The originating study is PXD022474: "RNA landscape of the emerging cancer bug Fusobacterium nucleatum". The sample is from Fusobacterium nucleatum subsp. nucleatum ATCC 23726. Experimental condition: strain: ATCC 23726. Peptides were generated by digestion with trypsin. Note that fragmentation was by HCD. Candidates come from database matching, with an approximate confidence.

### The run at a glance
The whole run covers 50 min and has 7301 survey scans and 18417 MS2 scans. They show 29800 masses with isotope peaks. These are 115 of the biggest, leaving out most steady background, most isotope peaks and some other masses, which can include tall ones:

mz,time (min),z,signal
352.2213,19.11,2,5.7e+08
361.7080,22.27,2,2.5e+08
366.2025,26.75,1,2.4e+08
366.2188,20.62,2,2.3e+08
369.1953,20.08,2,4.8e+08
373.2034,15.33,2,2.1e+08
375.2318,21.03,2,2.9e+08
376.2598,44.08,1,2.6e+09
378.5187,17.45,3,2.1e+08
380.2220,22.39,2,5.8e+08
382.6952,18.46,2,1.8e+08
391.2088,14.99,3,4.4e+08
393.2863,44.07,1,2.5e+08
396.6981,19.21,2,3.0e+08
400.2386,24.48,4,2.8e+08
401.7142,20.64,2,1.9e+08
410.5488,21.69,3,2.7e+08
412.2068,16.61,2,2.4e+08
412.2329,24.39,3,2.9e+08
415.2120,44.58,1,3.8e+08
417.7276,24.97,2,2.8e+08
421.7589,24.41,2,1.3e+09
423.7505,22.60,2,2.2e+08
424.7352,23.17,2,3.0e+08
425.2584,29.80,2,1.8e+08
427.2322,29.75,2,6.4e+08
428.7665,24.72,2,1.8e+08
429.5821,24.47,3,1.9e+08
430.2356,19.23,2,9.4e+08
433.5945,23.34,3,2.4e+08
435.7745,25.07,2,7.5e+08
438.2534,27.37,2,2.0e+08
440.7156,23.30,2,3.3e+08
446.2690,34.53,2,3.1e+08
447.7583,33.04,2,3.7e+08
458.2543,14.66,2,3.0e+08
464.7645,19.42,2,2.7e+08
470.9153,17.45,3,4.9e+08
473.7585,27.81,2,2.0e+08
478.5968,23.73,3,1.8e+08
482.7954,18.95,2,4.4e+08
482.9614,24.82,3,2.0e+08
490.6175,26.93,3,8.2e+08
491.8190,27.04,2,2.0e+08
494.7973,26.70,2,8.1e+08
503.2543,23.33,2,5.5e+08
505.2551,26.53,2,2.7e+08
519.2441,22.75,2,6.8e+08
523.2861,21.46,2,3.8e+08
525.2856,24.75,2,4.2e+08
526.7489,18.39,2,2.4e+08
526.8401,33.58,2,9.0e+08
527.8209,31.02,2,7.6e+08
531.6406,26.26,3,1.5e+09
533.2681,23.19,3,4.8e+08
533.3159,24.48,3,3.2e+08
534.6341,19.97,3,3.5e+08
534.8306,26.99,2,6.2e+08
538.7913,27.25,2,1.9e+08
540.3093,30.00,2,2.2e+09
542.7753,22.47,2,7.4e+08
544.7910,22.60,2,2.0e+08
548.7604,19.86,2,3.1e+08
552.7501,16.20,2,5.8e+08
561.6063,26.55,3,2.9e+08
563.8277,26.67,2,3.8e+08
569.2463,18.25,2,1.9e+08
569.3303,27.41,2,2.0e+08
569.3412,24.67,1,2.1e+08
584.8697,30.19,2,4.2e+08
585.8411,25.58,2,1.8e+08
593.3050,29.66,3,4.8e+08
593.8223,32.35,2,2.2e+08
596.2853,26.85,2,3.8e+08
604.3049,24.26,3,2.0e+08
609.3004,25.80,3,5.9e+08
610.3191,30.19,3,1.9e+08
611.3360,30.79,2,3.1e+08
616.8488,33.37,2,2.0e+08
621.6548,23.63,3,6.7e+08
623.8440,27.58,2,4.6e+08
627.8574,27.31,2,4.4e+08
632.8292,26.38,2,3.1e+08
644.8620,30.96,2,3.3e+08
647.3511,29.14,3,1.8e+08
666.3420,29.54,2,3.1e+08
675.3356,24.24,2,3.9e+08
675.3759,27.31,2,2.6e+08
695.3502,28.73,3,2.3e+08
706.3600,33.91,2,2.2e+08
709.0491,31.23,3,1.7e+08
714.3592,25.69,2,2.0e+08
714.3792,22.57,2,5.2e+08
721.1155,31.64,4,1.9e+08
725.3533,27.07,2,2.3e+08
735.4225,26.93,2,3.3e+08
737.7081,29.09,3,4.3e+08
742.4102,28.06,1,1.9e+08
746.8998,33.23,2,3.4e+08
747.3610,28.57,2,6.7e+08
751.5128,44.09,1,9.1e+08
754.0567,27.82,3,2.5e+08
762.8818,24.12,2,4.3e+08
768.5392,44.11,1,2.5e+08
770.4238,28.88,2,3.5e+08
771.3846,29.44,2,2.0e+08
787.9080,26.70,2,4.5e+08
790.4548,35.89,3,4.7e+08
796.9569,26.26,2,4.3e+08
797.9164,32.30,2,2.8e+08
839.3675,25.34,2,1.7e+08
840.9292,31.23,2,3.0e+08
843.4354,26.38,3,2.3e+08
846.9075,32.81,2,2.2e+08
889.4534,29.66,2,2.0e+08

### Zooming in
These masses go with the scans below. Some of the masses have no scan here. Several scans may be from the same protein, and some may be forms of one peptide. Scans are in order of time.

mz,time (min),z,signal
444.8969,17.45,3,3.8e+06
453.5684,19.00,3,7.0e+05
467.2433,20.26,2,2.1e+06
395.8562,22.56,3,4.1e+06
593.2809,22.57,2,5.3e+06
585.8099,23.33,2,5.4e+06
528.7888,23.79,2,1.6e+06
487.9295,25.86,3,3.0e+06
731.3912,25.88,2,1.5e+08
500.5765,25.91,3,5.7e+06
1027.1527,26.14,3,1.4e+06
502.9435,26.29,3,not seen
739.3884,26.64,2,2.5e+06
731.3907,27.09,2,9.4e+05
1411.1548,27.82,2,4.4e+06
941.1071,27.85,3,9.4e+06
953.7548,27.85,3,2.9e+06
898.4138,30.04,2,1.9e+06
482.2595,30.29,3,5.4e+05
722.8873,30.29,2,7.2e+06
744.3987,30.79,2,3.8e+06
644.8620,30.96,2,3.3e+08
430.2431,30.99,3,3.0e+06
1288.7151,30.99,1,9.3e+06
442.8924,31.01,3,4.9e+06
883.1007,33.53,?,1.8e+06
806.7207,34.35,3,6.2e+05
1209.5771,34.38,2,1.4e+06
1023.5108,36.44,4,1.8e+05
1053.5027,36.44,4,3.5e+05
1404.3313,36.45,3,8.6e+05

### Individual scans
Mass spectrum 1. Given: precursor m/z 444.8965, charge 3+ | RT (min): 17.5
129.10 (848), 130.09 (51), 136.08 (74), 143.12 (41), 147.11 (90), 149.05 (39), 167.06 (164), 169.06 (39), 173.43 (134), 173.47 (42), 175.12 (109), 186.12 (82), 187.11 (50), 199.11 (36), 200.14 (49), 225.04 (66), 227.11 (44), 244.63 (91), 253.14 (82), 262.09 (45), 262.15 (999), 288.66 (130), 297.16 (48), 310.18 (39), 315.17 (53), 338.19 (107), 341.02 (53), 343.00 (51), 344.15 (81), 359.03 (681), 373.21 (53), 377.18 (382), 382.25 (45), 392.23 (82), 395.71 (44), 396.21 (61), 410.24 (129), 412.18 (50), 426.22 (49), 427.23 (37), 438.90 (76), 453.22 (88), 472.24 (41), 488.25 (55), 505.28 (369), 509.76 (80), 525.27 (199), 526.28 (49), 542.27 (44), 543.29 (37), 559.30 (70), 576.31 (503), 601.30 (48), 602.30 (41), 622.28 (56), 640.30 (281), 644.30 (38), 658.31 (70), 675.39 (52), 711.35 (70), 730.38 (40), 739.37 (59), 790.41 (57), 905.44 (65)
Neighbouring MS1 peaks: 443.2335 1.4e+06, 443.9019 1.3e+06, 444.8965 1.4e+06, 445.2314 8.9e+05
Annotated peaks: 175.12 y1, 262.15 y2, 377.18 y3, 505.28 y4, 253.14 y4²⁺, 576.31 y5, 288.66 y5²⁺, 675.39 y6, 338.19 y6²⁺, 790.41 y7, 395.71 y7²⁺, 905.44 y8, 453.22 y8²⁺, 509.76 y9²⁺, 315.17 b3, 658.31 b6, 488.25 y4-NH3, 244.63 y4-NH3²⁺, 169.06 b2-H2O, 297.16 b3-H2O, 410.24 b4-H2O, 525.27 b5-H2O, 640.30 b6-H2O, 739.37 b7-H2O, 438.90 parent-H2O³⁺, 186.12 int GK, 200.14 int AK, 344.15 int LDD, 472.24 int KLDD
Best match: EGKLDDVAKDSR 99%
From: phosphoserine phosphatase (FN0091, Q8RH24)

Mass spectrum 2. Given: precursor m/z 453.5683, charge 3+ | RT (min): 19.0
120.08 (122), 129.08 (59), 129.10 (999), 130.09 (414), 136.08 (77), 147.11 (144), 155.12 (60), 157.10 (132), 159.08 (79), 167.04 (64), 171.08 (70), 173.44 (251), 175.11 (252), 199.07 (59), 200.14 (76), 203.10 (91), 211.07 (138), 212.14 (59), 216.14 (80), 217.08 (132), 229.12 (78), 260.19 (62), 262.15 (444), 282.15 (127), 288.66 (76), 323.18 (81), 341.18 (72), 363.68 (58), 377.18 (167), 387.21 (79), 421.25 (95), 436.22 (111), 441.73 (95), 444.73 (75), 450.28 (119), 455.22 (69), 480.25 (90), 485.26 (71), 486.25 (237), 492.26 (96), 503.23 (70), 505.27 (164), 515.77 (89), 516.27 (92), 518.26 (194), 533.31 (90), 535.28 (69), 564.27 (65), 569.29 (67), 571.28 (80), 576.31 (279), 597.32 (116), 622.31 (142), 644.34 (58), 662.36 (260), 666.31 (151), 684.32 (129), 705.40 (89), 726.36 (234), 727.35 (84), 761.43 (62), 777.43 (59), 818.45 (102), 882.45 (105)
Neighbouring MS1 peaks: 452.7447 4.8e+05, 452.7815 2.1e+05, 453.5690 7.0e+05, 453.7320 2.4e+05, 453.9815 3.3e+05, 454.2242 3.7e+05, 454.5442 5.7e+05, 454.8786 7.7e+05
Compared with scan 1, this peptide measures about 26.02 Da heavier. The peaks in common include scan 1's y2, y3, y4, y5 and y5²⁺. Moved by the same mass: that scan's b3 to 341.18, b6 to 684.32.
Annotated peaks: 262.15 y2, 377.18 y3, 505.27 y4, 576.31 y5, 288.66 y5²⁺, 341.18 b3, 569.29 b5, 684.32 b6, 666.31 b6-H2O
Best match: [+26.0157]-EGKLDDVAKDSR 75%
From: phosphoserine phosphatase (FN0091, Q8RH24), if the peptide is right

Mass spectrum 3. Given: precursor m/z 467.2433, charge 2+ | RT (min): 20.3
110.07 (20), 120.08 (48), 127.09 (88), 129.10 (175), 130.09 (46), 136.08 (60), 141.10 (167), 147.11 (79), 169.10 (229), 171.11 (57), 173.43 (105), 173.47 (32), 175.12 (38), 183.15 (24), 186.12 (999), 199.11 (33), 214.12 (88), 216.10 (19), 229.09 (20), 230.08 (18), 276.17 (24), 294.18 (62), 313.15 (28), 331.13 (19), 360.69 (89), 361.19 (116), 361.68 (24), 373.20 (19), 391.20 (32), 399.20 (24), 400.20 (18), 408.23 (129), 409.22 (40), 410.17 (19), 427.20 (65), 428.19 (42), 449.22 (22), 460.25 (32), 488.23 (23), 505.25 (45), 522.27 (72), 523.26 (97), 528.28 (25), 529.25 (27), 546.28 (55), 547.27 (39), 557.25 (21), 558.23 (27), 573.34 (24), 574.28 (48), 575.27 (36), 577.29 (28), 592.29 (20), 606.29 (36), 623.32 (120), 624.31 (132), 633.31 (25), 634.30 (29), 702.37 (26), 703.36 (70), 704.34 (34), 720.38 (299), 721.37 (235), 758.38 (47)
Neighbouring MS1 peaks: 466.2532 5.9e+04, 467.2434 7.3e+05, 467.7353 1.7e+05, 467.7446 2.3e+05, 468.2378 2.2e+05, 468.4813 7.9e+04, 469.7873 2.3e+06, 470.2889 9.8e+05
Annotated peaks: 147.11 y1, 294.18 y2, 408.23 y3, 522.27 y4, 623.32 y5, 720.38 y6, 360.69 y6²⁺, 214.12 b2, 129.10 y1-H2O, 130.09 y1-NH3, 276.17 y2-H2O, 391.20 y3-NH3, 505.25 y4-NH3, 606.29 y5-NH3, 702.37 y6-H2O, 703.36 y6-NH3, 186.12 a2, 171.11 int PT-CO, 199.11 int PT, 216.10 int TN, 313.15 int PTN, 427.20 int PTNN, 120.08 immonium F
Best match: NVPTNNFK 99%
From: a variant or close relative of phosphoserine phosphatase (FN0091, Q8RH24)

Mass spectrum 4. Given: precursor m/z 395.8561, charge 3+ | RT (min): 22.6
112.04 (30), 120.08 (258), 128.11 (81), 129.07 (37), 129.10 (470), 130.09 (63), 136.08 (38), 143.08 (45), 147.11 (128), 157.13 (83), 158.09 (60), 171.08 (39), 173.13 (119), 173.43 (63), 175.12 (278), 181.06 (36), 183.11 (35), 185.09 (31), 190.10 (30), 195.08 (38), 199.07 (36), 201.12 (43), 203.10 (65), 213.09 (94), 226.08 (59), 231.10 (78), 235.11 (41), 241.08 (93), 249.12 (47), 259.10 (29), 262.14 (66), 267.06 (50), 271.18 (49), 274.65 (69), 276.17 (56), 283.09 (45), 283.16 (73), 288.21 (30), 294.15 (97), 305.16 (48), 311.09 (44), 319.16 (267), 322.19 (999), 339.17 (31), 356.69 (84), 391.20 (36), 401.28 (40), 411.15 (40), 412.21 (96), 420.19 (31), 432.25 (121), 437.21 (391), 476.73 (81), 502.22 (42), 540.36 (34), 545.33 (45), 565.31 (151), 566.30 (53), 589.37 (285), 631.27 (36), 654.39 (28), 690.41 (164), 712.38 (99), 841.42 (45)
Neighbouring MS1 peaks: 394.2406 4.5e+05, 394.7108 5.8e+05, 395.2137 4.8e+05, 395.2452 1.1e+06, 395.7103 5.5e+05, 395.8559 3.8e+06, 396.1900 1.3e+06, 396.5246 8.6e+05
Annotated peaks: 175.12 y1, 322.19 y2, 437.21 y3, 565.31 y4, 283.16 y4²⁺, 712.38 y5, 356.69 y5²⁺, 841.42 y6, 158.09 y1-NH3, 305.16 y2-NH3, 420.19 y3-NH3, 274.65 y4-NH3²⁺, 412.21 y6-H2O²⁺, 476.73 y7-H2O²⁺, 199.07 b2-NH3, 276.17 int FK, 391.20 int FKD, 120.08 immonium F
Best match: NTEEFKDFR 99%
From: phosphoserine phosphatase (FN0091, Q8RH24)

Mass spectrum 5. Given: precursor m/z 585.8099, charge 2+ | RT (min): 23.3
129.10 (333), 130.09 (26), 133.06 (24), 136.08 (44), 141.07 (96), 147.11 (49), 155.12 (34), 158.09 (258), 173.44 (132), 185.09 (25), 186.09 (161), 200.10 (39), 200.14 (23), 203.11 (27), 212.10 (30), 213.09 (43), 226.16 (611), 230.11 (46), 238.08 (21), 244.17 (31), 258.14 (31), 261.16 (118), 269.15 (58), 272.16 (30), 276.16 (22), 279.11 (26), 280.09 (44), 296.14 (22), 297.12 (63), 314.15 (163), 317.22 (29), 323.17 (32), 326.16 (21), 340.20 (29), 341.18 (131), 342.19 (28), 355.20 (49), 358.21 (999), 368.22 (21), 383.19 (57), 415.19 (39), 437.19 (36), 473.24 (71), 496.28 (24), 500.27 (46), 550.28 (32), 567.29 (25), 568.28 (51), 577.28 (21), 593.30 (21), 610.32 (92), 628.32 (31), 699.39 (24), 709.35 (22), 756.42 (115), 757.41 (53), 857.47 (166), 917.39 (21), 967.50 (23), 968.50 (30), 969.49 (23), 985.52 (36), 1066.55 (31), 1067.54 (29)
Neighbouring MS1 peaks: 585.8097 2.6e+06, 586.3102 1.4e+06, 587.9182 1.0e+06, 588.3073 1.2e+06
Annotated peaks: 133.06 y1, 261.16 y2, 358.21 y3, 473.24 y4, 756.42 y7, 857.47 y8, 985.52 y9, 186.09 b2, 314.15 b3, 415.19 b4, 341.18 y3-NH3, 968.50 y9-NH3, 296.14 b3-H2O, 297.12 b3-NH3, 567.29 b6-H2O, 568.28 b6-NH3, 158.09 a2, 185.09 int DP-CO, 200.10 int AQ, 212.10 int QT-H2O, 213.09 int DP, 226.16 int PK, 230.11 int QT, 272.16 int TGL
Best match: NAQTGLLDPKN 99%
From: phosphoserine phosphatase (FN0091, Q8RH24)

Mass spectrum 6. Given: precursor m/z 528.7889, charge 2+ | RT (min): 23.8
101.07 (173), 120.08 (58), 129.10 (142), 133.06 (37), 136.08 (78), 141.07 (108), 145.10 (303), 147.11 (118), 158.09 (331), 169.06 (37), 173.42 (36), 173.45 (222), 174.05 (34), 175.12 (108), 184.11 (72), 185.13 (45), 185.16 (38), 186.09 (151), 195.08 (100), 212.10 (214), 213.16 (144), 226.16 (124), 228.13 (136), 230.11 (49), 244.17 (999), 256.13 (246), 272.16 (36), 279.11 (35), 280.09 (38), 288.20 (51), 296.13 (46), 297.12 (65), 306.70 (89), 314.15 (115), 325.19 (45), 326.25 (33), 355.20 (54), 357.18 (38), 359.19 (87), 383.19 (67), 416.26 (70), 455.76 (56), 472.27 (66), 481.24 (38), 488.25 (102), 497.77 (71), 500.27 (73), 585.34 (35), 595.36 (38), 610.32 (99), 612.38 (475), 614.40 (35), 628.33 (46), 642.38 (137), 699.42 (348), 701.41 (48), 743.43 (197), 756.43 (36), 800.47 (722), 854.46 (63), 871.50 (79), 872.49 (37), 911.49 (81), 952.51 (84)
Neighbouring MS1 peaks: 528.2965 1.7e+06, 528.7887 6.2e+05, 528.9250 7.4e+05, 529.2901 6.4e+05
Relative to scan 5, this peptide measures about 114.04 Da lighter. The peaks in common include scan 5's b2 and b3. Moved by the same mass: that scan's y2 to 147.11 (y1 here), y3 to 244.17 (y2 here), y4 to 359.19 (y3 here), y7 to 642.38 (y6 here), y8 to 743.43 (y7 here).
Annotated peaks: 147.11 y1, 244.17 y2, 359.19 y3, 472.27 y4, 642.38 y6, 743.43 y7, 871.50 y8, 186.09 b2, 314.15 b3, 129.10 y1-H2O, 226.16 y2-H2O, 854.46 y8-NH3, 169.06 b2-NH3, 297.12 b3-NH3, 158.09 a2, 272.16 int TGL, 101.07 immonium Q
Best match: NAQTGLLDPK 99%
From: phosphoserine phosphatase (FN0091, Q8RH24)

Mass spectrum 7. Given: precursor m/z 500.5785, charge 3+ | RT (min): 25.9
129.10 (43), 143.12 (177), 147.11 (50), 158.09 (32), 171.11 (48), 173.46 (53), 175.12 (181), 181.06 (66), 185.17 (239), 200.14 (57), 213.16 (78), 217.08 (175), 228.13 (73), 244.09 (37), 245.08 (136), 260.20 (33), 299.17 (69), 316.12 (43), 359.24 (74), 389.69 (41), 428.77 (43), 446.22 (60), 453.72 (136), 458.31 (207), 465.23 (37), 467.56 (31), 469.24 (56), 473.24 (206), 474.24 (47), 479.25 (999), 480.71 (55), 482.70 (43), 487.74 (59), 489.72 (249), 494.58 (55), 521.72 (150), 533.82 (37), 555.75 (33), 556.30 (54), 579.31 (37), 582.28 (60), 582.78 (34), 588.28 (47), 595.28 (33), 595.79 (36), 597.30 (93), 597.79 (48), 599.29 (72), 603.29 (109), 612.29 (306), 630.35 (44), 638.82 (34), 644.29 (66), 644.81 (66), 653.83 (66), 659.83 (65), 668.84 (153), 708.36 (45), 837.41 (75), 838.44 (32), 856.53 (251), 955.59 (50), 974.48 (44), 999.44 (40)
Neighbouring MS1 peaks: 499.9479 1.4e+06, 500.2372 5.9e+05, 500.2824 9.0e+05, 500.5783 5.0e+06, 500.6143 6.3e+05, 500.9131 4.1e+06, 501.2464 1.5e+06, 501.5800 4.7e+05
Annotated peaks: 175.12 y1, 359.24 y3, 458.31 y4, 644.29 y12²⁺, 213.16 b2, 158.09 y1-NH3, 612.29 y12-CH4SO²⁺, 185.17 a2, 479.25 parent-CH4SO³⁺, 494.58 parent-H2O³⁺
Best match: VILQSM[+15.9949]GSGDVLAR with a calcium ion in place of two protons (+37.947 Da); the site is not settled 40%
From: ABC transporter, solute-binding protein (HMPREF0397_0709, D5RBX4), if the peptide is right

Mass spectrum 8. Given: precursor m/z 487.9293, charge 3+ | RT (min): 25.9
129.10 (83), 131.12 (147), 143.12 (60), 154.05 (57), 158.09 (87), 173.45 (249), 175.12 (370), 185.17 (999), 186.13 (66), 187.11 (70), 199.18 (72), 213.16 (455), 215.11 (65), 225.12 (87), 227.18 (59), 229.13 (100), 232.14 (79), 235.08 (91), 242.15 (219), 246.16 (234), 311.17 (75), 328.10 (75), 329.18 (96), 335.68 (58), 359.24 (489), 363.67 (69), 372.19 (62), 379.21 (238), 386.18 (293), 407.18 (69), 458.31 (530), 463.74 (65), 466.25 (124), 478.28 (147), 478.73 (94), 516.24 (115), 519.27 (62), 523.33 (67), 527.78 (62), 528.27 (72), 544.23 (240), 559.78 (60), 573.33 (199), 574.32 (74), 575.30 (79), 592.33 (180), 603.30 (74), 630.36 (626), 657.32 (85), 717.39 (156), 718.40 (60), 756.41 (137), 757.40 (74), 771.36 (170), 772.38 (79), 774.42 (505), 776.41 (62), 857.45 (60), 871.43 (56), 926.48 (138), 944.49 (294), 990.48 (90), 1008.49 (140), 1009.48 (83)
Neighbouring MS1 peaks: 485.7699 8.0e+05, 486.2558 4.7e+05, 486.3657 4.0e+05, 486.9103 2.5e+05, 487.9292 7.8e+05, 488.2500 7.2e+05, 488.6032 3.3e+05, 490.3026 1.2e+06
Annotated peaks: 175.12 y1, 246.16 y2, 359.24 y3, 458.31 y4, 573.33 y5, 630.36 y6, 717.39 y7, 774.42 y8, 1008.49 y10, 213.16 b2, 158.09 y1-NH3, 229.13 y2-NH3, 756.41 y8-H2O, 757.40 y8-NH3, 857.45 y9-CH4SO, 944.49 y10-CH4SO, 990.48 y10-H2O, 559.78 y11-H2O²⁺, 523.33 b5-H2O, 871.43 b9-H2O, 185.17 a2, 199.18 int IL-CO, 227.18 int IL, 235.08 int SM[+15.9949], 242.15 int LQ
Best match: VILQSM[+15.9949]GSGDVLAR 99%
From: ABC transporter, solute-binding protein (HMPREF0397_0709, D5RBX4)

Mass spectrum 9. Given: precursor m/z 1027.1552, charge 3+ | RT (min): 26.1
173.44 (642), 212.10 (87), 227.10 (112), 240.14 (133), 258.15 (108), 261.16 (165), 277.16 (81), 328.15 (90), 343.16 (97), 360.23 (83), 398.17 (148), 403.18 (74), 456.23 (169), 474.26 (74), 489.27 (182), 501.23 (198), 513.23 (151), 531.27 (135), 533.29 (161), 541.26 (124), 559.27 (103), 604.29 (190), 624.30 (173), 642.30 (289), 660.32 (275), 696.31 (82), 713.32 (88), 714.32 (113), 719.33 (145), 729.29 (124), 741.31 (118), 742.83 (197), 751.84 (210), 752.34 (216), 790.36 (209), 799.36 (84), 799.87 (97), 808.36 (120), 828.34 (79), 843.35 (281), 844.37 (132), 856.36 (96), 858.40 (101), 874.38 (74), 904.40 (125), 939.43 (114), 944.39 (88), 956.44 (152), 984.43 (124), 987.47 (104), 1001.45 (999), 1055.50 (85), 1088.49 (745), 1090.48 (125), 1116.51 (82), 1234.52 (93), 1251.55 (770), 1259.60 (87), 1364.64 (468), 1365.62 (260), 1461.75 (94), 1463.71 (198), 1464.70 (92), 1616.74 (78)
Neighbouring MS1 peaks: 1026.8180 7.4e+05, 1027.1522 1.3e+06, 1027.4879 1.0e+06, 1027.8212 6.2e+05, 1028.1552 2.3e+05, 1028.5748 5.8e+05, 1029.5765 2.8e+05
Annotated peaks: 261.16 y2, 360.23 y3, 489.27 y4, 604.29 y5, 719.33 y6, 790.36 y7, 904.40 y8, 1001.45 y9, 501.23 y9²⁺, 1088.49 y10, 1251.55 y11, 1364.64 y12, 1463.71 y13, 258.15 b2, 559.27 b5, 660.32 b6, 987.47 b9, 751.84 b14²⁺, 984.43 y9-NH3, 1234.52 y11-NH3, 240.14 b2-H2O, 541.26 b5-H2O, 742.83 b14-H2O²⁺, 799.36 b15-H2O²⁺, 799.87 b15-NH3²⁺, 212.10 int PN, 227.10 int PE, 277.16 int IY, 328.15 int TPE, 398.17 int PNAD, 403.18 int TEAT, 513.23 int PETQG, 752.34 b14²⁺ isotope
Best match: EKTEATPETQGSNELVIYSPNADDEVNK as its M+1 isotope 85%; alternatively EKTEATPETQ[+0.9840]GSNELVIYSPNADDEVNK 10%
From: ABC transporter, solute-binding protein (HMPREF0397_0709, D5RBX4)

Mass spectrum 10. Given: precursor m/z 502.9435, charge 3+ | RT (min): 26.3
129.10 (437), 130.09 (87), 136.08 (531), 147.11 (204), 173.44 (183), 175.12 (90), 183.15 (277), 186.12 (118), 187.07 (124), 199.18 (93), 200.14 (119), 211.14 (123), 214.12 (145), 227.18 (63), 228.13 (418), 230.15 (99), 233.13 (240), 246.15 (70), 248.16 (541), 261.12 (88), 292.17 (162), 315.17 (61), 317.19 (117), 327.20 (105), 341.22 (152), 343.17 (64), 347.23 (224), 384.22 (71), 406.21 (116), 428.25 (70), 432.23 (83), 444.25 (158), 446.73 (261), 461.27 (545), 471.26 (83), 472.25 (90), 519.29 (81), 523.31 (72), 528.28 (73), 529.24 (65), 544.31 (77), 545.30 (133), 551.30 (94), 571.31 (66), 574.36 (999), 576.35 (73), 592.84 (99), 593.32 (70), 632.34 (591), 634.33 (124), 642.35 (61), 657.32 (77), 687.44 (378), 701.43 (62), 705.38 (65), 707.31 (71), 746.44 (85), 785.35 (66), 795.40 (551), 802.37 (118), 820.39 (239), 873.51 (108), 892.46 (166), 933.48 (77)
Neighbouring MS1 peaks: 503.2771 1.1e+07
Annotated peaks: 147.11 y1, 248.16 y2, 347.23 y3, 461.27 y4, 574.36 y5, 687.44 y6, 873.51 y8, 551.30 y10²⁺, 292.17 b2, 406.21 b3, 519.29 b4, 634.33 b5, 820.39 b7, 933.48 b8, 129.10 y1-H2O, 130.09 y1-NH3, 230.15 y2-H2O, 444.25 y4-NH3, 428.25 y8-H2O²⁺, 802.37 b7-H2O, 186.12 int NV-CO, 187.07 int GE, 199.18 int IL-CO, 200.14 int NL-CO, 214.12 int NV, 227.18 int IL, 228.13 int NL, 315.17 int NVT, 327.20 int LNV, 341.22 int ILN, 471.26 int KNLD, 136.08 immonium Y
Best match: YKNLDGEILNVTK 99%
From: phosphoserine phosphatase (FN0091, Q8RH24)

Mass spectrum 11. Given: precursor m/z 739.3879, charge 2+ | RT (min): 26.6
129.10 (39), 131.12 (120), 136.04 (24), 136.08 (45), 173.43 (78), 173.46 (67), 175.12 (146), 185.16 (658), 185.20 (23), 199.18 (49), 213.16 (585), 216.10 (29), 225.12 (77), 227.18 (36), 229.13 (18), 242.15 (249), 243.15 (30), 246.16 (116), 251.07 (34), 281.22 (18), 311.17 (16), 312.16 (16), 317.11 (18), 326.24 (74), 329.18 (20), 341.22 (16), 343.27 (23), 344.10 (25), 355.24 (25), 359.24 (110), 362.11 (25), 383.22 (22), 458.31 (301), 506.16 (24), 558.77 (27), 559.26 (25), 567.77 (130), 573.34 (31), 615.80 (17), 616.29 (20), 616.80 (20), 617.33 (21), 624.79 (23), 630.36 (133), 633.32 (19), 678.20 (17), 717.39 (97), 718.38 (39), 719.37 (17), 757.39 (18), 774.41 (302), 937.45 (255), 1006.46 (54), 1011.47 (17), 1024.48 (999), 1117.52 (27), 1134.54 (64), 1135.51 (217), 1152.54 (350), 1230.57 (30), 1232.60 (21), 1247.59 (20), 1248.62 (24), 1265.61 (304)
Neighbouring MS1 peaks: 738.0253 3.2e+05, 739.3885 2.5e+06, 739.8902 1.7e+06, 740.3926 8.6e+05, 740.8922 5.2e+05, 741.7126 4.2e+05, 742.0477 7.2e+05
Relative to scan 8, the neutral mass is about 16.00 Da heavier. Shared peaks include scan 8's y1, y2, y3, y4, y5, y6, y7 and y8. Moved by the same mass: scan 8's y10 to 1024.48.
Annotated peaks: 175.12 y1, 246.16 y2, 359.24 y3, 458.31 y4, 573.34 y5, 630.36 y6, 717.39 y7, 774.41 y8, 937.45 y9, 1024.48 y10, 1152.54 y11, 1265.61 y12, 633.32 y12²⁺, 213.16 b2, 326.24 b3, 229.13 y2-NH3, 757.39 y8-NH3, 1006.46 y10-H2O, 1134.54 y11-H2O, 1135.51 y11-NH3, 567.77 y11-H2O²⁺, 624.79 y12-NH3²⁺, 185.16 a2, 199.18 int IL-CO, 216.10 int QS, 227.18 int IL, 242.15 int LQ, 251.07 int SM[+31.9898], 311.17 int LQS-H2O, 317.11 int GSGD, 329.18 int LQS, 355.24 int ILQ
Best match: VILQSM[+31.9898]GSGDVLAR 90%
From: ABC transporter, solute-binding protein (HMPREF0397_0709, D5RBX4)

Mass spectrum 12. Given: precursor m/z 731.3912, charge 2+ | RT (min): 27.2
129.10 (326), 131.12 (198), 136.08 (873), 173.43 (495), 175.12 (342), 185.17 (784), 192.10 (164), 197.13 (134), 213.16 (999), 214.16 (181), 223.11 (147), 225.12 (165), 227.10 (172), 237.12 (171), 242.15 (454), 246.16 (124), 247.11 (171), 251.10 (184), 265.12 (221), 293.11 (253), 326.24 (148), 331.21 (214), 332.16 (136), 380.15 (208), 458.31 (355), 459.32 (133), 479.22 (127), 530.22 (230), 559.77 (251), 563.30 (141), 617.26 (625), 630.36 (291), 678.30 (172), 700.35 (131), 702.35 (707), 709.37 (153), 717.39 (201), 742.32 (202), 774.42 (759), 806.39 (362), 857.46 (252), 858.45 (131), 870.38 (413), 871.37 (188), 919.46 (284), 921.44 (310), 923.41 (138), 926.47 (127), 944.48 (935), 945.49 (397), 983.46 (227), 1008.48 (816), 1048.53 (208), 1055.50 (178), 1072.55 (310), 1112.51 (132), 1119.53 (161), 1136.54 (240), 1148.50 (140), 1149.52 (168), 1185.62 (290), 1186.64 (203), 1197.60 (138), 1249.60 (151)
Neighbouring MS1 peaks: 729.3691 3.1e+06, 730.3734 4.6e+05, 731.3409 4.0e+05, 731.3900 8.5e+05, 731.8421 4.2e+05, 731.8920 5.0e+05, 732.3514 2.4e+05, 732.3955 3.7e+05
Same neutral mass as scan 8, at another charge. Shared peaks include scan 8's b2, y1, y2, y4, y6, y7, y8 and y10.
Annotated peaks: 175.12 y1, 246.16 y2, 458.31 y4, 630.36 y6, 717.39 y7, 774.42 y8, 921.44 y9, 1008.48 y10, 1136.54 y11, 1249.60 y12, 213.16 b2, 326.24 b3, 700.35 y7-NH3, 944.48 y10-CH4SO, 559.77 y11-H2O²⁺, 185.17 a2
Best match: VILQSM[+15.9949]GSGDVLAR 99%
From: ABC transporter, solute-binding protein (HMPREF0397_0709, D5RBX4)
Likely also present: VSYEIQDTM[+15.9949]FGR (2+), giving 479.22 b4, 742.32 y6, 870.38 y7, 983.46 y8, 1112.51 y9

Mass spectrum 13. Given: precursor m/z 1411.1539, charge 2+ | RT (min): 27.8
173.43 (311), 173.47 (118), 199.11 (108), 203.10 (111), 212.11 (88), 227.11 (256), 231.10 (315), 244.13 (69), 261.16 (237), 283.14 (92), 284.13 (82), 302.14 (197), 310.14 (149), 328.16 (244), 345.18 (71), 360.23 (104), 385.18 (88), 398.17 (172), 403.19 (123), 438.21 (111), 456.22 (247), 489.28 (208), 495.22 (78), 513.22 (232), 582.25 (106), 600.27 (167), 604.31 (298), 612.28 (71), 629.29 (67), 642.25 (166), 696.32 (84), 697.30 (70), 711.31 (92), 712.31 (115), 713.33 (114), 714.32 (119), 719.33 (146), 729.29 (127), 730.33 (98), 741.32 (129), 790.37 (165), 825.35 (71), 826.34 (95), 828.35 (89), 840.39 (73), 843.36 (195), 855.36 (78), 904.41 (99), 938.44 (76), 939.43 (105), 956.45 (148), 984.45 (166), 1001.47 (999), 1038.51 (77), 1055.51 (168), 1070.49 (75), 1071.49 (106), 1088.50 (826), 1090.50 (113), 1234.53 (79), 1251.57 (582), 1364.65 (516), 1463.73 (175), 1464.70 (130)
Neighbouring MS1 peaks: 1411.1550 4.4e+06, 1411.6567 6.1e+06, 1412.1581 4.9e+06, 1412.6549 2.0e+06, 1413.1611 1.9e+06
Annotated peaks: 261.16 y2, 360.23 y3, 489.28 y4, 604.31 y5, 719.33 y6, 790.37 y7, 904.41 y8, 1001.47 y9, 1088.50 y10, 1251.57 y11, 1364.65 y12, 1463.73 y13, 231.10 b2, 302.14 b3, 403.19 b4, 629.29 b6, 730.33 b7, 244.13 y2-NH3, 1070.49 y10-H2O, 1234.53 y11-NH3, 284.13 b3-H2O, 385.18 b4-H2O, 840.39 b8-H2O, 984.45 b10-H2O, 203.10 a2, 199.11 int TP, 212.11 int PN, 227.11 int PE, 283.14 int PNA, 310.14 int TPE-H2O, 328.16 int TPE, 398.17 int PNAD, 456.22 int PETQ
Best match: TEATPETQGSNELVIYSPNADDEVNK 99%
From: ABC transporter, solute-binding protein (HMPREF0397_0709, D5RBX4)

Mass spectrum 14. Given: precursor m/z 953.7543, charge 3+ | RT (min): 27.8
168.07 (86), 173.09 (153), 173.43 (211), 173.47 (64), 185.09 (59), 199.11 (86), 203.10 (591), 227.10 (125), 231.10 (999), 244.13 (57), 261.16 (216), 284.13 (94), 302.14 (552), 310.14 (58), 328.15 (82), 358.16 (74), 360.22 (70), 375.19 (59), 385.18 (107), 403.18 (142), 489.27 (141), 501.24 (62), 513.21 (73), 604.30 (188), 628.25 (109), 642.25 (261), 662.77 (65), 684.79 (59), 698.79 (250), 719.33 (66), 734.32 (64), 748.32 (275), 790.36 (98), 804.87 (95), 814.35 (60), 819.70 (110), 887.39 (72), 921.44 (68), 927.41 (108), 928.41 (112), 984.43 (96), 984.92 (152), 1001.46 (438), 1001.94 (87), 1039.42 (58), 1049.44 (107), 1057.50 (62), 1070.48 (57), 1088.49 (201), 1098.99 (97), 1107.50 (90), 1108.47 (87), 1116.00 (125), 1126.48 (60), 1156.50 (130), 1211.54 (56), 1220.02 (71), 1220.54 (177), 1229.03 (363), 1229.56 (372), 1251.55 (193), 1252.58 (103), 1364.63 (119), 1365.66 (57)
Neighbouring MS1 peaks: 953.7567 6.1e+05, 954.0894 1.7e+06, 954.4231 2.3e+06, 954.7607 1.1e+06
Compared with scan 13, this peptide measures about 37.95 Da heavier. The peaks in common include that scan's y4, y5, y6, y7, y9, y10, y11 and y12.
Annotated peaks: 261.16 y2, 360.22 y3, 489.27 y4, 604.30 y5, 719.33 y6, 790.36 y7, 1001.46 y9, 501.24 y9²⁺, 1088.49 y10, 1251.55 y11, 1364.63 y12, 1116.00 y20²⁺, 1229.03 y22²⁺, 231.10 b2, 302.14 b3, 403.18 b4, 244.13 y2-NH3, 1070.48 y10-H2O, 1107.50 y20-NH3²⁺, 1220.54 y22-NH3²⁺, 284.13 b3-H2O, 385.18 b4-H2O, 984.43 b10-H2O, 203.10 a2, 375.19 a4, 173.09 int AT, 185.09 int SP, 199.11 int TP, 227.10 int PE, 310.14 int TPE-H2O, 328.15 int TPE
Best match: TEATPETQGSNELVIYSPNADDEVNK with a calcium ion in place of two protons (+37.947 Da); the site is not settled 90%
From: ABC transporter, solute-binding protein (HMPREF0397_0709, D5RBX4)

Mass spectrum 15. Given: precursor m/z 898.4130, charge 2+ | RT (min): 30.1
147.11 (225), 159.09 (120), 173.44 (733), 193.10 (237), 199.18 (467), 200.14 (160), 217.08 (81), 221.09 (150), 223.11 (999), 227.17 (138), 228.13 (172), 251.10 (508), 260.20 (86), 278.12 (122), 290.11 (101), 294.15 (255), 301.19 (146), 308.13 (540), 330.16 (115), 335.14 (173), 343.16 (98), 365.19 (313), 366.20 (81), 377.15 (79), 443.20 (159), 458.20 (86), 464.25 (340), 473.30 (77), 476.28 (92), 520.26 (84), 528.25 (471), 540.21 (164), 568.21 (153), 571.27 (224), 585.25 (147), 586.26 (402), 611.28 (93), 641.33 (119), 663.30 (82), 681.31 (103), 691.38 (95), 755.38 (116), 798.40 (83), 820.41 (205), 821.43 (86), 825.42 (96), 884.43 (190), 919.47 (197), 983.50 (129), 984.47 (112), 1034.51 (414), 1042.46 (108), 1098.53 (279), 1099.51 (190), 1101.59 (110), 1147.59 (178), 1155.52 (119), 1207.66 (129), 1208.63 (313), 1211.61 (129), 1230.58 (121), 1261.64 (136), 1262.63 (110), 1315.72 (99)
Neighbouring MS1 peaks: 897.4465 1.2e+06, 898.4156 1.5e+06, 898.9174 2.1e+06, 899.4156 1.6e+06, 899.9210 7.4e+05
Annotated peaks: 147.11 y1, 294.15 y2, 365.19 y3, 528.25 y4, 641.33 y5, 755.38 y6, 884.43 y7, 983.50 y8, 1098.53 y9, 1211.61 y10, 251.10 b2, 308.13 b3, 1155.52 b10, 301.19 y3-CH4SO, 464.25 y4-CH4SO, 1261.64 y11-CH4SO, 290.11 b3-H2O, 568.21 b5-NH3, 223.11 a2, 335.14 int GYN, 343.16 int NLD
Best match: SYGYNLDVENIYAM[+15.9949]K 99%
From: phosphoserine phosphatase (FN0091, Q8RH24)

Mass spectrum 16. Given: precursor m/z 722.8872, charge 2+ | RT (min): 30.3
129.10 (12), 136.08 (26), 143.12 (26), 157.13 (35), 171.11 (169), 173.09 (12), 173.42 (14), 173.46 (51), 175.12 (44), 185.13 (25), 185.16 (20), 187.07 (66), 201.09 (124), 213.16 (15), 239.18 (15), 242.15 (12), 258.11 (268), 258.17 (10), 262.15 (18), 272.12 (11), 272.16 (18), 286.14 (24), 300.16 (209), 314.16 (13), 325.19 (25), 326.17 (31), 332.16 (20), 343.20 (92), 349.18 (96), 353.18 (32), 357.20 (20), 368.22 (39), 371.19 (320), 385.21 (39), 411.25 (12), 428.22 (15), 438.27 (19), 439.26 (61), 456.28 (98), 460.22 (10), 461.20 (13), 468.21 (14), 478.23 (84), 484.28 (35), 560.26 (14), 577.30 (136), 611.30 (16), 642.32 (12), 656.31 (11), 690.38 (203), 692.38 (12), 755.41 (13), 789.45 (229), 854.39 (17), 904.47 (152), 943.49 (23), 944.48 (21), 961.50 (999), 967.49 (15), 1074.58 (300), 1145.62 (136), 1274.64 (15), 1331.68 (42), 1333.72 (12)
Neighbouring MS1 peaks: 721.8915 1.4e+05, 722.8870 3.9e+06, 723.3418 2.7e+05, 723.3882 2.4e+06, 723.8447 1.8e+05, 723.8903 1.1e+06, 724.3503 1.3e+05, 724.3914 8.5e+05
Annotated peaks: 175.12 y1, 262.15 y2, 349.18 y3, 478.23 y4, 577.30 y5, 690.38 y6, 789.45 y7, 904.47 y8, 961.50 y9, 1074.58 y10, 1145.62 y11, 1331.68 y13, 171.11 b2, 300.16 b3, 371.19 b4, 484.28 b5, 755.41 b8, 332.16 y3-NH3, 460.22 y4-H2O, 461.20 y4-NH3, 560.26 y5-NH3, 943.49 y9-H2O, 944.48 y9-NH3, 353.18 b4-H2O, 143.12 a2, 272.16 a3, 343.20 a4, 456.28 a5, 157.13 int AI-CO, 173.09 int EA-CO, 185.13 int AI, 185.16 int VI-CO, 187.07 int GE, 201.09 int EA, 213.16 int VI, 242.15 int AIG, 258.11 int GEA, 286.14 int IGD, 385.21 int IGDV
Best match: LGEAIGDVIVESSR 99%
From: phosphoserine phosphatase (FN0091, Q8RH24)

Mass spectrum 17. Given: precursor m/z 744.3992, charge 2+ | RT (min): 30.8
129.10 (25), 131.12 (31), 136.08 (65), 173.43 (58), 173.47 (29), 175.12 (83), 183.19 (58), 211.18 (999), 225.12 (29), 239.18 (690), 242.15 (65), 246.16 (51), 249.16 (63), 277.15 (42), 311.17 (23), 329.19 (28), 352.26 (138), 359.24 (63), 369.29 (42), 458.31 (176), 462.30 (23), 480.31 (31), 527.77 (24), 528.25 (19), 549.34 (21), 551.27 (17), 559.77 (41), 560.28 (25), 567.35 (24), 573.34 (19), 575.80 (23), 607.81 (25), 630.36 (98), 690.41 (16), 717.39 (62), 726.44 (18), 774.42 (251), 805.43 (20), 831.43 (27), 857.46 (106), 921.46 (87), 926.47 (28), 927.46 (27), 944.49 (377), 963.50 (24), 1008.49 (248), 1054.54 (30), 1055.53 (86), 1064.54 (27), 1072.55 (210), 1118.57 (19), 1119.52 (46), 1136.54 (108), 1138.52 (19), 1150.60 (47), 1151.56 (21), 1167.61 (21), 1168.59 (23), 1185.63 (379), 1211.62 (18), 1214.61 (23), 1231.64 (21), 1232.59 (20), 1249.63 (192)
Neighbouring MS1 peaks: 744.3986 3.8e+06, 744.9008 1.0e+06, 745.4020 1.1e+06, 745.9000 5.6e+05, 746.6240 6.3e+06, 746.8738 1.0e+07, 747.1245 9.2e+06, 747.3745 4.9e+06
Relative to scan 12, the neutral mass is about 26.02 Da heavier. The peaks in common include scan 12's y2, y4, y6, y7, y8, y9, y10 and y11. Shifted by that mass: that scan's b2 to 239.18, b3 to 352.26.
Annotated peaks: 175.12 y1, 246.16 y2, 359.24 y3, 458.31 y4, 573.34 y5, 630.36 y6, 717.39 y7, 774.42 y8, 921.46 y9, 1008.49 y10, 1136.54 y11, 1249.63 y12, 239.18 b2, 352.26 b3, 480.31 b4, 567.35 b5, 944.49 y10-CH4SO, 1072.55 y11-CH4SO, 1119.52 y11-NH3, 559.77 y11-H2O²⁺, 1185.63 y12-CH4SO, 1232.59 y12-NH3, 462.30 b4-H2O, 549.34 b5-H2O, 211.18 a2, 242.15 int LQ, 311.17 int LQS-H2O, 329.19 int LQS
Best match: [+26.0157]-VILQSM[+15.9949]GSGDVLAR 85%
From: ABC transporter, solute-binding protein (HMPREF0397_0709, D5RBX4)

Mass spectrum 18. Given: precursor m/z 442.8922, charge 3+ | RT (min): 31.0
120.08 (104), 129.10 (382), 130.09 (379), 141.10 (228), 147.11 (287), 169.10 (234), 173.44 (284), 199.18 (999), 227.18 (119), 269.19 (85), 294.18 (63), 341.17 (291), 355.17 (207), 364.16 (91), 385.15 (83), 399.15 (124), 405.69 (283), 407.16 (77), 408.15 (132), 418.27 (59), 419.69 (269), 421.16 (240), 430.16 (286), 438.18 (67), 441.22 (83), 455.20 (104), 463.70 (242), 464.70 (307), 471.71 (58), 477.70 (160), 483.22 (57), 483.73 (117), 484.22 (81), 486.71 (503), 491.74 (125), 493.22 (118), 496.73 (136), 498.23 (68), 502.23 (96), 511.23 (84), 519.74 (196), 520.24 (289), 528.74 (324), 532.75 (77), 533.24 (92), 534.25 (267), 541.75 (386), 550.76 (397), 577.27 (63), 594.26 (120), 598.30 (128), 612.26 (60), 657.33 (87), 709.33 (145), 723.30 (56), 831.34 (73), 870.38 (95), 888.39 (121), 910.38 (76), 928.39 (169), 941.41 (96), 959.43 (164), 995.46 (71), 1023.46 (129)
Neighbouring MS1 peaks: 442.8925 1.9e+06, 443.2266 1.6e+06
Annotated peaks: 147.11 y1, 418.27 y4, 502.23 y9²⁺, 550.76 y10²⁺, 227.18 b2, 709.33 b6, 129.10 y1-H2O, 130.09 y1-NH3, 493.22 y9-H2O²⁺, 541.75 y10-H2O²⁺, 598.30 y11-H2O²⁺, 199.18 a2, 120.08 immonium F
Best match: IIPAFEEATGIK and a calcium ion in place of two protons (+37.947 Da), position not fixed by the fragments 40%
From: ABC transporter, solute-binding protein (HMPREF0397_0709, D5RBX4), if the peptide is right

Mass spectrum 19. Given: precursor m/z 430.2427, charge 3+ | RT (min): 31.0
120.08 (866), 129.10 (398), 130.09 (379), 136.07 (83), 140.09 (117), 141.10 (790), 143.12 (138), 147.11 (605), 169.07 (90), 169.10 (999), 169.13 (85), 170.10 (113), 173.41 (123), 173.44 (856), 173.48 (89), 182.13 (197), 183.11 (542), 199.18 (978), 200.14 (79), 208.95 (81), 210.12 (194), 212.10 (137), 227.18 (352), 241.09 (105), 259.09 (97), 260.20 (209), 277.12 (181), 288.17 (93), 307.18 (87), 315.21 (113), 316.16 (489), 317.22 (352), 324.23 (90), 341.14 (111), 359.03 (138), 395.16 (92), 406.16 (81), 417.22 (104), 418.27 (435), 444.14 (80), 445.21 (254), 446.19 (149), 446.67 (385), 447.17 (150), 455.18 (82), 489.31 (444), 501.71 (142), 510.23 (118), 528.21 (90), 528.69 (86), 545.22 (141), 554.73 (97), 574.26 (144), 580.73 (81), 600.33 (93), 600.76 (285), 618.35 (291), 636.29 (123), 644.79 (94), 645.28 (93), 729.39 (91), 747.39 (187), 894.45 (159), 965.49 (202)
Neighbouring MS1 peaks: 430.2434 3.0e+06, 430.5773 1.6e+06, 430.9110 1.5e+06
Annotated peaks: 147.11 y1, 260.20 y2, 317.22 y3, 418.27 y4, 489.31 y5, 618.35 y6, 747.39 y7, 894.45 y8, 965.49 y9, 227.18 b2, 324.23 b3, 129.10 y1-H2O, 130.09 y1-NH3, 600.33 y6-H2O, 199.18 a2, 316.16 int PAF, 445.21 int PAFE, 120.08 immonium F
Best match: IIPAFEEATGIK 99%
From: ABC transporter, solute-binding protein (HMPREF0397_0709, D5RBX4)

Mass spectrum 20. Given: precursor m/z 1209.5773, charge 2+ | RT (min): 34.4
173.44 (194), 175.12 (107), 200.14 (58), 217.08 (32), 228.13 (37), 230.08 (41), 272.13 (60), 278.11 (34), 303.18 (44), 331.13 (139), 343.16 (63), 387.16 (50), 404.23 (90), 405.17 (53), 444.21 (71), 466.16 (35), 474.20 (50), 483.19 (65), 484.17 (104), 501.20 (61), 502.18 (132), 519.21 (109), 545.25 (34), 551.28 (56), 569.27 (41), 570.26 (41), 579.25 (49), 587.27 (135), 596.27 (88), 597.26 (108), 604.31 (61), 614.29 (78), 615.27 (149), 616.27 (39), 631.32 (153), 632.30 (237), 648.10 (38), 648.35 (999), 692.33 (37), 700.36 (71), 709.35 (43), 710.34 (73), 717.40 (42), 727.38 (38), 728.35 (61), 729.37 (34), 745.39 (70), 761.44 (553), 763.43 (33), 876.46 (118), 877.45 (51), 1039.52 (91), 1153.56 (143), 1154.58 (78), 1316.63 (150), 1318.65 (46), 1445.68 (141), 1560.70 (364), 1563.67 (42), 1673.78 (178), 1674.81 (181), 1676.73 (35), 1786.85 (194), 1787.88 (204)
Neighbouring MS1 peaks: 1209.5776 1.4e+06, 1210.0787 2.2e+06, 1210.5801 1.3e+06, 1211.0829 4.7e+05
Annotated peaks: 175.12 y1, 303.18 y2, 404.23 y3, 648.35 y5, 761.44 y6, 876.46 y7, 1039.52 y8, 1153.56 y9, 1316.63 y10, 1445.68 y11, 1560.70 y12, 1673.78 y13, 1786.85 y14, 405.17 b4, 519.21 b5, 632.30 b6, 745.39 b7, 631.32 y5-NH3, 272.13 b3-H2O, 501.20 b5-H2O, 502.18 b5-NH3, 614.29 b6-H2O, 615.27 b6-NH3, 727.38 b7-H2O, 728.35 b7-NH3, 200.14 int NI-CO, 217.08 int TD, 228.13 int NI, 278.11 int YN, 331.13 int TDN, 343.16 int DNI, 444.21 int TDNI
Best match: STTDNILIDEYNYDIPFTQR 90%; alternatively STTDNILLDEYNYDIPFTQR 10%
From: phosphoserine phosphatase (FN0091, Q8RH24)

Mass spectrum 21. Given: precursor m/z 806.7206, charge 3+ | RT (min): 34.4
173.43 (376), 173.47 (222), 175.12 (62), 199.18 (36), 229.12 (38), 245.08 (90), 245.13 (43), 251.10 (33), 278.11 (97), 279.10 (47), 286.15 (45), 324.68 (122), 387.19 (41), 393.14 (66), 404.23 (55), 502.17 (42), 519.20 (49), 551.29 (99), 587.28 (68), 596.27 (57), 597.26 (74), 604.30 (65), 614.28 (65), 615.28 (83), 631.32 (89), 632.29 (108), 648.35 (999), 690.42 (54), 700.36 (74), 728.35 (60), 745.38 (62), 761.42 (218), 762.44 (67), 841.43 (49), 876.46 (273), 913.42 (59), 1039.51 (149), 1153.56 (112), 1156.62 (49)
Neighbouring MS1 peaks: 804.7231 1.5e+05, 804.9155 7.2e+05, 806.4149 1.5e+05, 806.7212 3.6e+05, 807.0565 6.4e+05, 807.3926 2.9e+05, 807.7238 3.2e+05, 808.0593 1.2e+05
Same neutral mass as scan 20, in a different charge state and at about the same time. Recurring here: that scan's b7, y1, y3, y5, y6, y7, y8 and y9.
Annotated peaks: 175.12 y1, 404.23 y3, 551.29 y4, 648.35 y5, 324.68 y5²⁺, 761.42 y6, 876.46 y7, 1039.51 y8, 1153.56 y9, 519.20 b5, 632.29 b6, 745.38 b7, 286.15 y2-NH3, 631.32 y5-NH3, 502.17 b5-NH3, 614.28 b6-H2O, 728.35 b7-NH3, 841.43 b8-NH3, 229.12 int ID, 245.08 int DE, 245.13 int PF, 278.11 int YN, 393.14 int NYD
Best match: STTDNILIDEYNYDIPFTQR 90%; alternatively STTDNILLDEYNYDIPFTQR 10%
From: phosphoserine phosphatase (FN0091, Q8RH24)

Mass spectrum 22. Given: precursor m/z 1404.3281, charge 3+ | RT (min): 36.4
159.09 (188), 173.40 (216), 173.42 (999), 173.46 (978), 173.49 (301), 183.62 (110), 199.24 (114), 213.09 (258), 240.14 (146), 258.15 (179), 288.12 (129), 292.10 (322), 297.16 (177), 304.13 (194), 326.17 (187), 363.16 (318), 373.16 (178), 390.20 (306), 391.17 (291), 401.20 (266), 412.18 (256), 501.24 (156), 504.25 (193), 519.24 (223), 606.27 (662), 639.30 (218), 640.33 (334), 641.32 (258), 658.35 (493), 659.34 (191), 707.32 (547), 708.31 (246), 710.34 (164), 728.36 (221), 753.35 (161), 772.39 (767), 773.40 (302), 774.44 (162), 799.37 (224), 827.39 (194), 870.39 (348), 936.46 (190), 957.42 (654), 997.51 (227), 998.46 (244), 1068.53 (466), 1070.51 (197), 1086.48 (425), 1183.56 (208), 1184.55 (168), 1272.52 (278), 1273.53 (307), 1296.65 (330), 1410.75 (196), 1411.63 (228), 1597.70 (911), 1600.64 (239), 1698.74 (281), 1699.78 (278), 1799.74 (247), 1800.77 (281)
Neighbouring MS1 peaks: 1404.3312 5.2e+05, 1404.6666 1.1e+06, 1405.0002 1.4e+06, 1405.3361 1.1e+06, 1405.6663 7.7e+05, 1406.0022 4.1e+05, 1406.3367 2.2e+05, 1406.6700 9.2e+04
Annotated peaks: 390.20 y3, 519.24 y4, 606.27 y5, 707.32 y6, 870.39 y7, 957.42 y8, 1086.48 y9, 1272.52 y10, 1597.70 y13, 1698.74 y14, 1070.51 y19²⁺, 401.20 b4, 658.35 b6, 772.39 b7, 997.51 b9, 1068.53 b10, 1183.56 b11, 1296.65 b12, 827.39 b15²⁺, 258.15 y2-H2O, 501.24 y4-H2O, 640.33 b6-H2O, 641.32 b6-NH3, 213.09 int PD, 292.10 int SM[+15.9949]G, 297.16 int PQA, 304.13 int M[+15.9949]GV, 326.17 int PDL, 159.09 immonium W, 1273.53 y10 isotope
Best match: ISAEKENPQADINWGAISM[+15.9949]GVLATTPDLWESYTSENEK 99%
From: ABC transporter, solute-binding protein (HMPREF0397_0709, D5RBX4)

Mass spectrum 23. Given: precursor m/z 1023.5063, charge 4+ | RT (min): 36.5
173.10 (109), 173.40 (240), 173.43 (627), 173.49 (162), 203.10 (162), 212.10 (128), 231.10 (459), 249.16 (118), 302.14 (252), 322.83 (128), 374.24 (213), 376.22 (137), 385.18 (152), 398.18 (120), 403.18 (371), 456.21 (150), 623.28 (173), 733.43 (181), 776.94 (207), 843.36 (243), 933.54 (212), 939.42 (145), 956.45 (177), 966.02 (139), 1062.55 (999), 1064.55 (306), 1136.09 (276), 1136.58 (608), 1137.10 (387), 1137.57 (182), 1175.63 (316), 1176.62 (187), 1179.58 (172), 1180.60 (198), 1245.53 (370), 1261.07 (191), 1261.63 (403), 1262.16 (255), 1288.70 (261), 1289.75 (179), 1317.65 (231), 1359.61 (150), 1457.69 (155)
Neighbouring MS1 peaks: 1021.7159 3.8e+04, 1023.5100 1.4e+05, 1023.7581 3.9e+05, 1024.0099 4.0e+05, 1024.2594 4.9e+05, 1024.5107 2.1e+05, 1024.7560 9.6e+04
Against scan 13, this peptide measures about 1269.70 Da heavier. The peaks in common include scan 13's b2, b3 and b4.
Annotated peaks: 1062.55 y10, 1175.63 y11, 1288.70 y12, 1136.09 y21²⁺, 1179.58 y22²⁺, 1317.65 y24²⁺, 231.10 b2, 302.14 b3, 403.18 b4, 1245.53 b12, 1457.69 b14, 385.18 b4-H2O, 203.10 a2, 456.21 int PETQ
Best match: TEATPETQGSNELVIYSPNADDEVNKIIPAFEEATGIK 90%
From: ABC transporter, solute-binding protein (HMPREF0397_0709, D5RBX4)

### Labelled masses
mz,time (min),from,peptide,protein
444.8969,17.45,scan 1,EGKLDDVAKDSR,phosphoserine phosphatase (Q8RH24)
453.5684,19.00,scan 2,[+26.0157]-EGKLDDVAKDSR (uncertain),"phosphoserine phosphatase (Q8RH24), if the peptide is right"
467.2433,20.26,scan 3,NVPTNNFK,a variant or close relative of phosphoserine phosphatase (Q8RH24)
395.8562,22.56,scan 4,NTEEFKDFR,phosphoserine phosphatase (Q8RH24)
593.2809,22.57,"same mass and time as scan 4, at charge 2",NTEEFKDFR,phosphoserine phosphatase (Q8RH24)
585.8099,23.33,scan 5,NAQTGLLDPKN,phosphoserine phosphatase (Q8RH24)
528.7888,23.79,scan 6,NAQTGLLDPK,phosphoserine phosphatase (Q8RH24)
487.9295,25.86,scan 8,VILQSM[+15.9949]GSGDVLAR,"ABC transporter, solute-binding protein (D5RBX4)"
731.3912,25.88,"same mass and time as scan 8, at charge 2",VILQSM[+15.9949]GSGDVLAR,"ABC transporter, solute-binding protein (D5RBX4)"
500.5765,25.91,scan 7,"VILQSM[+15.9949]GSGDVLAR plus a calcium ion in place of two protons (+37.947 Da), site not determined (only a guess)","ABC transporter, solute-binding protein (D5RBX4), if the peptide is right"
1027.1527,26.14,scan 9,EKTEATPETQGSNELVIYSPNADDEVNK as its M+1 isotope,"ABC transporter, solute-binding protein (D5RBX4)"
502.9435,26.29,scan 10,YKNLDGEILNVTK,phosphoserine phosphatase (Q8RH24)
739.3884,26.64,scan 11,VILQSM[+31.9898]GSGDVLAR,"ABC transporter, solute-binding protein (D5RBX4)"
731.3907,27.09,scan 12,VILQSM[+15.9949]GSGDVLAR,"ABC transporter, solute-binding protein (D5RBX4)"
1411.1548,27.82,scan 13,TEATPETQGSNELVIYSPNADDEVNK,"ABC transporter, solute-binding protein (D5RBX4)"
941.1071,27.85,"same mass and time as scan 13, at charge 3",TEATPETQGSNELVIYSPNADDEVNK,"ABC transporter, solute-binding protein (D5RBX4)"
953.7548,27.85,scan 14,"TEATPETQGSNELVIYSPNADDEVNK plus a calcium ion in place of two protons (+37.947 Da), site not determined","ABC transporter, solute-binding protein (D5RBX4)"
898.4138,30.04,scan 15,SYGYNLDVENIYAM[+15.9949]K,phosphoserine phosphatase (Q8RH24)
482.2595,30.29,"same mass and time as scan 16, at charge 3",LGEAIGDVIVESSR,phosphoserine phosphatase (Q8RH24)
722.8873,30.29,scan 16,LGEAIGDVIVESSR,phosphoserine phosphatase (Q8RH24)
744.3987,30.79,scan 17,[+26.0157]-VILQSM[+15.9949]GSGDVLAR,"ABC transporter, solute-binding protein (D5RBX4)"
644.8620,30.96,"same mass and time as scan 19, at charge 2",IIPAFEEATGIK,"ABC transporter, solute-binding protein (D5RBX4)"
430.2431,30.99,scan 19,IIPAFEEATGIK,"ABC transporter, solute-binding protein (D5RBX4)"
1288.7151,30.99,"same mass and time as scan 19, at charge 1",IIPAFEEATGIK,"ABC transporter, solute-binding protein (D5RBX4)"
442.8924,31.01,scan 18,"IIPAFEEATGIK, carrying a calcium ion in place of two protons (+37.947 Da) at an undetermined site (only a guess)","ABC transporter, solute-binding protein (D5RBX4), if the peptide is right"
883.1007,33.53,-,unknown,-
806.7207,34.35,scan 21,STTDNILIDEYNYDIPFTQR,phosphoserine phosphatase (Q8RH24)
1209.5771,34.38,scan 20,STTDNILIDEYNYDIPFTQR,phosphoserine phosphatase (Q8RH24)
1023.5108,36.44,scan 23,TEATPETQGSNELVIYSPNADDEVNKIIPAFEEATGIK,"ABC transporter, solute-binding protein (D5RBX4)"
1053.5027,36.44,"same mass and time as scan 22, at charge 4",ISAEKENPQADINWGAISM[+15.9949]GVLATTPDLWESYTSENEK,"ABC transporter, solute-binding protein (D5RBX4)"
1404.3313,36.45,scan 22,ISAEKENPQADINWGAISM[+15.9949]GVLATTPDLWESYTSENEK,"ABC transporter, solute-binding protein (D5RBX4)"

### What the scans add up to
- Scans 1, 3, 4, 5, 6, 10, 15, 16, 20 and 21: 9 peptides of phosphoserine phosphatase (FN0091, Q8RH24) or of its close relatives. Scan 2 may belong here too.
- Scans 8, 9, 11, 12, 13, 14, 17, 19, 22 and 23: 6 peptides of ABC transporter, solute-binding protein (HMPREF0397_0709, D5RBX4). These scans cover residues 26-117 of its 352 residues. Scans 7 and 18 may belong here too.